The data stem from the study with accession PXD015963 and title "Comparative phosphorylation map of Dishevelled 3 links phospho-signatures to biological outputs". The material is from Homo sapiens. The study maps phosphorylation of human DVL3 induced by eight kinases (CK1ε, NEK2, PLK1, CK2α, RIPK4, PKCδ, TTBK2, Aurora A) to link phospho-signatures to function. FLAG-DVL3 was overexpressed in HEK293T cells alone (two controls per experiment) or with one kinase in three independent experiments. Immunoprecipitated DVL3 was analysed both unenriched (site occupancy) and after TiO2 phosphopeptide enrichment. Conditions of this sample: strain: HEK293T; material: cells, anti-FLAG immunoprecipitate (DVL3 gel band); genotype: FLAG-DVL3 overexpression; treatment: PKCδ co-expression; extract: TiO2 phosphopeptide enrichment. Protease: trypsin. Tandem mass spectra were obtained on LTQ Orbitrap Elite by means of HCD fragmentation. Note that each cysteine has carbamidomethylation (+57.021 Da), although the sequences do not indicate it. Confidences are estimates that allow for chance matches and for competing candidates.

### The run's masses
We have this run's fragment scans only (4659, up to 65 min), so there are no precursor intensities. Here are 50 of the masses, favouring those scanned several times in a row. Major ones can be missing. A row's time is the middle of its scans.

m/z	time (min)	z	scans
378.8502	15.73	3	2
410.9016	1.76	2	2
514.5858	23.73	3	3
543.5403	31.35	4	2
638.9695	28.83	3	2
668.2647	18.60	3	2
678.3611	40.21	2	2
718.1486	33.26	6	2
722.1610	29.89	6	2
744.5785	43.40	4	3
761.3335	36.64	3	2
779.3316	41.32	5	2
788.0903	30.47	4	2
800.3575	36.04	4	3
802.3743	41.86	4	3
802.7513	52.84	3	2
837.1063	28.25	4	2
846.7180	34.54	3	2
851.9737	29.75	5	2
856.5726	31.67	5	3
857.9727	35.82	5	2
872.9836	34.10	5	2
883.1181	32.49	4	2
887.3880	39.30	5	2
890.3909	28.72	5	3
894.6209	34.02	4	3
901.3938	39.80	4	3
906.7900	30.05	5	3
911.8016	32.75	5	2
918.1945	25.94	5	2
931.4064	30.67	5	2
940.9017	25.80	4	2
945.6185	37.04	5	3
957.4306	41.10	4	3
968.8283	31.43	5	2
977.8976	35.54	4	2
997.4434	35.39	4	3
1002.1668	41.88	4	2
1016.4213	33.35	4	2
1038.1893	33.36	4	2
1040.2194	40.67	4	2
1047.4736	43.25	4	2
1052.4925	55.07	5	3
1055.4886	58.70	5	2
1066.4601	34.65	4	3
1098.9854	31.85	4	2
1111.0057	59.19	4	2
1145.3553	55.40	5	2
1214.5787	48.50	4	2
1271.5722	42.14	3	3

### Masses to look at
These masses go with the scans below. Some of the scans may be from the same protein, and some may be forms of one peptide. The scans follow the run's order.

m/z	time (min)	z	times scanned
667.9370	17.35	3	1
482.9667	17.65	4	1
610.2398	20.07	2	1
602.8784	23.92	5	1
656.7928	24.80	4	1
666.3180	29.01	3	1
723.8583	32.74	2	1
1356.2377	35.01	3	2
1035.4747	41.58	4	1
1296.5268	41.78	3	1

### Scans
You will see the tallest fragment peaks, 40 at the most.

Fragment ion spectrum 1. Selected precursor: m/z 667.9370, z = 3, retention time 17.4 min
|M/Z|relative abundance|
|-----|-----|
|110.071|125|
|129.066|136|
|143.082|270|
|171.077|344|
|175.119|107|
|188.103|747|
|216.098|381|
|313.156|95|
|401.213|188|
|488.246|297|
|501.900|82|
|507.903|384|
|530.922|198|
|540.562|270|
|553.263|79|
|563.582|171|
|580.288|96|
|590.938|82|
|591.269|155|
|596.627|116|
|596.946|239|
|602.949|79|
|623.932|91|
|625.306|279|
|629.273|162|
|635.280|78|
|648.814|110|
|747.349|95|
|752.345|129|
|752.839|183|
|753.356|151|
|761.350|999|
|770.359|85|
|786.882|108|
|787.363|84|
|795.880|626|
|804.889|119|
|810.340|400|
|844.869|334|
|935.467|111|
Annotated peaks:
- y1+ +R, 175.119
- y3+ +PE, 401.213
- y4+ +S, 488.246
- y5+ +H, 625.306
- y10++, 629.273
- b2+ +NT, 216.098
- y8-H3PO4+, 935.467
- y10-H3PO4++, 580.288
- y11-H3PO4++, 648.814
- y14-H3PO4++, 844.869
- a2+, 188.103
- parent-H3PO4+++, 635.280
- Imm-H, 110.071
Sequence: NTPS(+79.97)QHSHS(+79.97)IQHSPER (70%); or NT(+79.97)PSQHSHS(+79.97)IQHSPER (20%); or NTPS(+79.97)QHS(+79.97)HSIQHSPER (10%)

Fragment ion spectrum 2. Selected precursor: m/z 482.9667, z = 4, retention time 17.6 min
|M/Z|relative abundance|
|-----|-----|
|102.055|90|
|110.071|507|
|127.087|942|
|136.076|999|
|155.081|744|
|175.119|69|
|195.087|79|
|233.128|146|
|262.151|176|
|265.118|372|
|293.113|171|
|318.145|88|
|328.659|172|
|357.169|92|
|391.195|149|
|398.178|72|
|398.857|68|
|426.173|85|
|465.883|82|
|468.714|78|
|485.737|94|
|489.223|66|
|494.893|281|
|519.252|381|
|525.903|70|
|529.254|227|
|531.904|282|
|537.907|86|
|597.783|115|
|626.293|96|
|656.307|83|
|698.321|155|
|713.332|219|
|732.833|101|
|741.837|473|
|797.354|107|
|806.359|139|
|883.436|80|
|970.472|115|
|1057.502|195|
Annotated peaks:
- y1+ +R, 175.119
- y2+ +S, 262.151
- y3+ +E, 391.195
- y4+ +Q, 519.252
- y5+ +H, 656.307
- y5++, 328.659
- y6+ +G, 713.332
- y6++, 357.169
- y8+ +GL, 883.436
- y9+ +S, 970.472
- y9++, 485.737
- y10+ +S, 1057.502
- y10++, 529.254
- y11++ +H, 597.783
- y11+++, 398.857
- y12++ +G, 626.293
- y14++ +GS, 698.321
- y14+++, 465.883
- y15++ +S, 741.837
- y15+++, 494.893
- y16++ +E, 806.359
- y16+++, 537.907
- y18++++ +PY, 468.714
- b2+ +GP, 155.081
- b3+ +Y, 318.145
- y15-H2O++, 732.833
- y16-H2O++, 797.354
- a2+, 127.087
- internal-GH, 195.087
- internal-YE-CO, 265.118
- internal-YE, 293.113
- Imm-E, 102.055
- Imm-H, 110.071
- Imm-Y, 136.076
Sequence: GPYESGSGHSSGLGHQESR (99%)

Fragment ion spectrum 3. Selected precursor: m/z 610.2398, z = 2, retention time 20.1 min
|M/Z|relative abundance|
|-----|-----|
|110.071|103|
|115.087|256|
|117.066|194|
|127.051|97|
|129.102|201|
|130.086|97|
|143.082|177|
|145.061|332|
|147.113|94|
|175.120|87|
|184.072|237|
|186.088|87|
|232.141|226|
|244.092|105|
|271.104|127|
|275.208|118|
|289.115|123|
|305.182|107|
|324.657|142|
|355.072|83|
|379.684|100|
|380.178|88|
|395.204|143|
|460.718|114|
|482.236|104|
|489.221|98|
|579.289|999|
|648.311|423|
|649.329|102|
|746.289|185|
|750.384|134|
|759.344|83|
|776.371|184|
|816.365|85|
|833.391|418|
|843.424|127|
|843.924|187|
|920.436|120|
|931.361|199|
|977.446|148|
Annotated peaks:
- y1+ +R, 175.120
- y2+ +G, 232.141
- y3+ +Y, 395.204
- y4+ +S, 482.236
- y5+ +P, 579.289
- y6+ +S(+79.97), 746.289
- y8+ +GQ, 931.361
- b2+ +GS, 145.061
- b4+ +GS, 289.115
- y6-H3PO4+, 648.311
- y6-H3PO4++, 324.657
- y7-H3PO4+, 776.371
- y8-H3PO4+, 833.391
- y9-H3PO4++, 460.718
- y10-H3PO4+, 977.446
- y10-H3PO4++, 489.221
- b2-H2O+, 127.051
- b3-H2O+, 184.072
- b4-H2O+, 271.104
- a2+, 117.066
- internal-GQ, 186.088
Sequence: GSGSGQS(+79.97)PSYGR (99%)

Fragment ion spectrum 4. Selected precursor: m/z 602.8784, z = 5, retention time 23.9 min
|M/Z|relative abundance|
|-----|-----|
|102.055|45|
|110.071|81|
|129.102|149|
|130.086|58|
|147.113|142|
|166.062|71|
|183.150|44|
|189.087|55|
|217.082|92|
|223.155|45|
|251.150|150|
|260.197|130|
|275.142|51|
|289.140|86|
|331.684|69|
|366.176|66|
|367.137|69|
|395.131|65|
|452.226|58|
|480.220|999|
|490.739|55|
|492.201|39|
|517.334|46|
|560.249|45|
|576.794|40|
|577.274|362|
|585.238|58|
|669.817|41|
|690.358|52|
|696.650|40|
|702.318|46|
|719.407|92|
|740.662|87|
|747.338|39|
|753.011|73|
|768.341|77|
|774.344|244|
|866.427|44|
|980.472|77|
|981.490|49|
Annotated peaks:
- y1+ +K, 147.113
- y2+ +L, 260.197
- y4+ +KE, 517.334
- y7+ +M(+15.99)SD, 866.427
- y8+ +N, 980.472
- y8++, 490.739
- y12++, 669.817
- y18+++, 702.318
- y19+++ +D, 740.662
- y20+++ +T, 774.344
- b2+ +LH, 251.150
- b3+ +D, 366.176
- b4+ +N, 480.220
- b5+ +P, 577.274
- b5++, 289.140
- b6+ +L, 690.358
- y1-H2O+, 129.102
- y1-NH3+, 130.086
- b5-NH3+, 560.249
- a2+, 223.155
- a4+, 452.226
- internal-TD-CO, 189.087
- internal-TD, 217.082
- internal-HDN, 367.137
- Imm-E, 102.055
- Imm-H, 110.071
Sequence: LHDNPLTDENKEHEADTANM(+15.99)SDKELK (99%)

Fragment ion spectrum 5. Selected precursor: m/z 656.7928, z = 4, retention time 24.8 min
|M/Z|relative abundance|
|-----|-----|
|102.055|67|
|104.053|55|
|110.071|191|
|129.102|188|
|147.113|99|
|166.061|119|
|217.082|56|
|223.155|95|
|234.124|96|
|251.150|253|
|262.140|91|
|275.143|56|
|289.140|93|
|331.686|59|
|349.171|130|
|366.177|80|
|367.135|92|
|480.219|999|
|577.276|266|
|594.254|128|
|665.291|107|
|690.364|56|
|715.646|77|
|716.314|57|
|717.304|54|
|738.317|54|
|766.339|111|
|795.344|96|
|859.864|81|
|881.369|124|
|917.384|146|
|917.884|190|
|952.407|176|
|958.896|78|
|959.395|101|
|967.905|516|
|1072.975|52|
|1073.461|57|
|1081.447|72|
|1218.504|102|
Against scan 4, this peptide measures about 386.21 Da lighter. Shared peaks include that scan's b2+, b3+, b4+, b5+, b5++ and y1+. Shifted by that mass: scan 4's y8+ to 594.254 (y5+ here).
Annotated peaks:
- y1+ +K, 147.113
- y2+ +D, 262.140
- y3+ +S, 349.171
- y5+ +NM, 594.254
- y6+ +A, 665.291
- y7+ +T, 766.339
- y8+ +D, 881.369
- y9+ +A, 952.407
- y10+ +E, 1081.447
- y11+ +H, 1218.504
- y13++ +KE, 738.317
- y14++ +N, 795.344
- y15++ +E, 859.864
- y16++ +D, 917.384
- y17++ +T, 967.905
- b2+ +LH, 251.150
- b3+ +D, 366.177
- b4+ +N, 480.219
- b5+ +P, 577.276
- b5++, 289.140
- b19++, 1072.975
- b19+++, 715.646
- y1-H2O+, 129.102
- y17-H2O++, 958.896
- y17-NH3++, 959.395
- a2+, 223.155
- internal-TD, 217.082
- internal-HDN, 367.135
- Imm-E, 102.055
- Imm-M, 104.053
- Imm-H, 110.071
- y16++ iso1, 917.884
Sequence: LHDNPLTDENKEHEADTANMSDK (99%)

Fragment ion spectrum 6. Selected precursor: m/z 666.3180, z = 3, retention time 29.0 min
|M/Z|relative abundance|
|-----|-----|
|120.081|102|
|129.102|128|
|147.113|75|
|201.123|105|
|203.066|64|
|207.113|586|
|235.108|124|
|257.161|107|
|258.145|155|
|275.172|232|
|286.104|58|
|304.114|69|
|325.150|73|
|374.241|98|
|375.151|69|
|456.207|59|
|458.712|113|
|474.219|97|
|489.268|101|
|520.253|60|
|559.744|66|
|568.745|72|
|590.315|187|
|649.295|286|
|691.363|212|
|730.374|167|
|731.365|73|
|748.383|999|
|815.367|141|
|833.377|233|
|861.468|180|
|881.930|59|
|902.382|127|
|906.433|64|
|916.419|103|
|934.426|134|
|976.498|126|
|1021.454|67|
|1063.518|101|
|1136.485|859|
Annotated peaks:
- y1+ +K, 147.113
- y2+ +Q, 275.172
- y3+ +V, 374.241
- y4+ +D, 489.268
- y5+ +T, 590.315
- y6+ +T, 691.363
- y7+ +G, 748.383
- y8+ +L, 861.468
- y9+ +D, 976.498
- y10+ +S, 1063.518
- y16++, 881.930
- b2+ +SF, 235.108
- b4+ +ER, 520.253
- b5+ +E, 649.295
- b5++, 325.150
- b7+ +PS, 833.377
- b8+ +T, 934.426
- b9+ +S, 1021.454
- b10+ +D, 1136.485
- b10++, 568.745
- y1-H2O+, 129.102
- y2-H2O+, 257.161
- y2-NH3+, 258.145
- y7-H2O+, 730.374
- b7-H2O+, 815.367
- b8-H2O+, 916.419
- b8-H2O++, 458.712
- b10-H2O++, 559.744
- a2+, 207.113
- a8+, 906.433
- internal-SD, 203.066
- internal-TSD-H2O, 286.104
- internal-TSD, 304.114
- internal-GTTD, 375.151
- Imm-F, 120.081
Sequence: SFEREPSTSDLGTTDVQK (99%)

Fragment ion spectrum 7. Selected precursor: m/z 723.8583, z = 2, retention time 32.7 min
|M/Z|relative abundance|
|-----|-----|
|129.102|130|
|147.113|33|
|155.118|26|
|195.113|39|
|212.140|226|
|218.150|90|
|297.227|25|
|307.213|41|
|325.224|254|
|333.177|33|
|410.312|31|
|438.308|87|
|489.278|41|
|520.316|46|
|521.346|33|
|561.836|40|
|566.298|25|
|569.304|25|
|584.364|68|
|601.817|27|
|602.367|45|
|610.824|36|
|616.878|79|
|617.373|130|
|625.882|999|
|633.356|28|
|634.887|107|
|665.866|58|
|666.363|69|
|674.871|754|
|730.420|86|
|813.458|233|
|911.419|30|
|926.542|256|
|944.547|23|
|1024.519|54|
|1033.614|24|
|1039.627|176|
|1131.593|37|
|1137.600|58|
Annotated peaks:
- y1+ +K, 147.113
- y2+ +A, 218.150
- y3+ +D, 333.177
- y4+ +R, 489.278
- y5+ +L, 602.367
- y6+ +Q, 730.420
- y8+ +IT(+79.97), 1024.519
- y9+ +L, 1137.600
- y9++, 569.304
- y10++ +K, 633.356
- y1-H2O+, 129.102
- y7-H3PO4+, 813.458
- y8-H3PO4+, 926.542
- y9-H3PO4+, 1039.627
- y9-H3PO4++, 520.316
- y10-H3PO4++, 584.364
- b2-H3PO4+, 212.140
- b3-H3PO4+, 325.224
- b4-H3PO4+, 438.308
- b9-H3PO4+, 1131.593
- b9-H3PO4++, 566.298
- b10-H3PO4++, 601.817
- parent-H3PO4++, 674.871
Sequence: T(+79.97)KLIT(+79.97)QLRDAK (99%)

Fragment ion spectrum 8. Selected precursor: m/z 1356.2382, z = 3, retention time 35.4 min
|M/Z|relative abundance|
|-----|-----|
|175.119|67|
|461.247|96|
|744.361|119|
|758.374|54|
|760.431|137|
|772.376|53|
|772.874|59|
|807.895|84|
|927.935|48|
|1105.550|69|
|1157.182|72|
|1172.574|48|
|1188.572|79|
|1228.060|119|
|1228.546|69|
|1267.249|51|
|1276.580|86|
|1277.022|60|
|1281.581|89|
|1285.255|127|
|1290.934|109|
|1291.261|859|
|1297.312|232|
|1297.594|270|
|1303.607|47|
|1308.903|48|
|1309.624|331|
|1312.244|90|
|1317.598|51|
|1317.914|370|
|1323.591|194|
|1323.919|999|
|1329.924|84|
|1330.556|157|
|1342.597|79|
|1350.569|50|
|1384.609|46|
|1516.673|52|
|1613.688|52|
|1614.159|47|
Annotated peaks:
- y1+ +R, 175.119
- y4+ +SAQ, 461.247
- y7+ +SLV, 760.431
- y10+ +ETD, 1105.550
- b8+, 744.361
- b12+, 1172.574
- b13+ +H, 1309.624
- b15++ +PH, 772.376
- b16++ +A, 807.895
- y11-H3PO4+, 1188.572
- y12-H3PO4+, 1303.607
- y25-H3PO4++, 1330.556
- b20-H3PO4++, 927.935
- parent-H3PO4+++, 1323.591
- parent-NH3+++, 1350.569
- b15++ iso1, 772.874
Sequence: TGGIGDSRPPSFHPHAGGGS(+79.97)QENLDNDT(+79.97)ETDSLVSAQR (80%); or TGGIGDSRPPSFHPHAGGGS(+79.97)QENLDNDTET(+79.97)DSLVSAQR (10%)

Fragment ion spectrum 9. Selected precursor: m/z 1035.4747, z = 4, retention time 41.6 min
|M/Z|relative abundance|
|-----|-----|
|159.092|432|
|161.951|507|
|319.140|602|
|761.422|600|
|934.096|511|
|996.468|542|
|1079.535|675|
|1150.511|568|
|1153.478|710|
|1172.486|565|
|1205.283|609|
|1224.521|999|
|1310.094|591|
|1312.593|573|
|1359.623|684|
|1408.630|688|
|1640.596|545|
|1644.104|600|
Annotated peaks: -
Sequence: no confident match

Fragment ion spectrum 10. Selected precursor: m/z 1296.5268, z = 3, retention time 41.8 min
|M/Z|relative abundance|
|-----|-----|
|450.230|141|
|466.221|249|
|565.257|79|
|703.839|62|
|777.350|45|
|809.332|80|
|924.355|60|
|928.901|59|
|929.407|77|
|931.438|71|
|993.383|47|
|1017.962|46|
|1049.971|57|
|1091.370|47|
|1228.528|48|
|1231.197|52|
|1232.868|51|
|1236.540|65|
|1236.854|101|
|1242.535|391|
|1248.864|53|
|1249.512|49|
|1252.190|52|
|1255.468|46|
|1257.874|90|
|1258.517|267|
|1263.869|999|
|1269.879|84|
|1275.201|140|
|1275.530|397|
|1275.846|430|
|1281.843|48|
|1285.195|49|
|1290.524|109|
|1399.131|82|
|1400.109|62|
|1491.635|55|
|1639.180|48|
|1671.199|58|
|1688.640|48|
Annotated peaks:
- y4+, 450.230
- y5+ +D, 565.257
- y7+ +ED, 809.332
- y8+ +D, 924.355
- y9+ +S(+79.97), 1091.370
- b8+, 931.438
- b8++, 466.221
- b13++, 703.839
- b14++ +M(+15.99), 777.350
- b17++ +SSE, 928.901
- b19++ +LE, 1049.971
- b25++, 1399.131
- y9-H3PO4+, 993.383
- y11-H3PO4+, 1255.468
- parent-H3PO4+++, 1263.869
- parent-CH4SO+++, 1275.201
- parent-H2O+++, 1290.524
- b17++ iso1, 929.407
- parent-CH4SO+++ iso1, 1275.530
Sequence: RREPGGYDSSSTLM(+15.99)SSELETTSFFDS(+79.97)DEDDSTSR (85%)

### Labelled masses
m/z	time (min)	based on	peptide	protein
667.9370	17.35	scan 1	NTPS(+79.97)QHSHS(+79.97)IQHSPER (site uncertain)	BCLAF1
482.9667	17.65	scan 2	GPYESGSGHSSGLGHQESR	HRNR, a contaminant
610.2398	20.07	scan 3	GSGSGQS(+79.97)PSYGR	HRNR, a contaminant
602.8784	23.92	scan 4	LHDNPLTDENKEHEADTANM(+15.99)SDKELK	NAA15
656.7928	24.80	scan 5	LHDNPLTDENKEHEADTANMSDK	NAA15
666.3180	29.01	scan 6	SFEREPSTSDLGTTDVQK	RIPK4
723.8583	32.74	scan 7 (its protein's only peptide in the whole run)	T(+79.97)KLIT(+79.97)QLRDAK	GOLGA4 (rests on one peptide)
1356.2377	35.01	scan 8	TGGIGDSRPPSFHPHAGGGS(+79.97)QENLDNDT(+79.97)ETDSLVSAQR (site uncertain)	DVL3
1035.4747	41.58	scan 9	not assigned	-
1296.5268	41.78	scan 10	RREPGGYDSSSTLM(+15.99)SSELETTSFFDS(+79.97)DEDDSTSR	DVL3

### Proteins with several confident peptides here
- Scans 2 and 3: 2 peptides of Hornerin (HRNR, Q86YZ3), a common contaminant. These scans cover residues 572-590 and 897-908 of its 2850 residues.
- Scans 4 and 5: 2 peptides of N-alpha-acetyltransferase 15, NatA auxiliary subunit (NAA15, Q9BXJ9). These scans cover residues 568-593 of its 866 residues.
- Scans 8 and 10: 2 peptides of Segment polarity protein dishevelled homolog DVL-3 (DVL3, Q92997). These scans cover residues 106-143 and 167-200 of its 716 residues.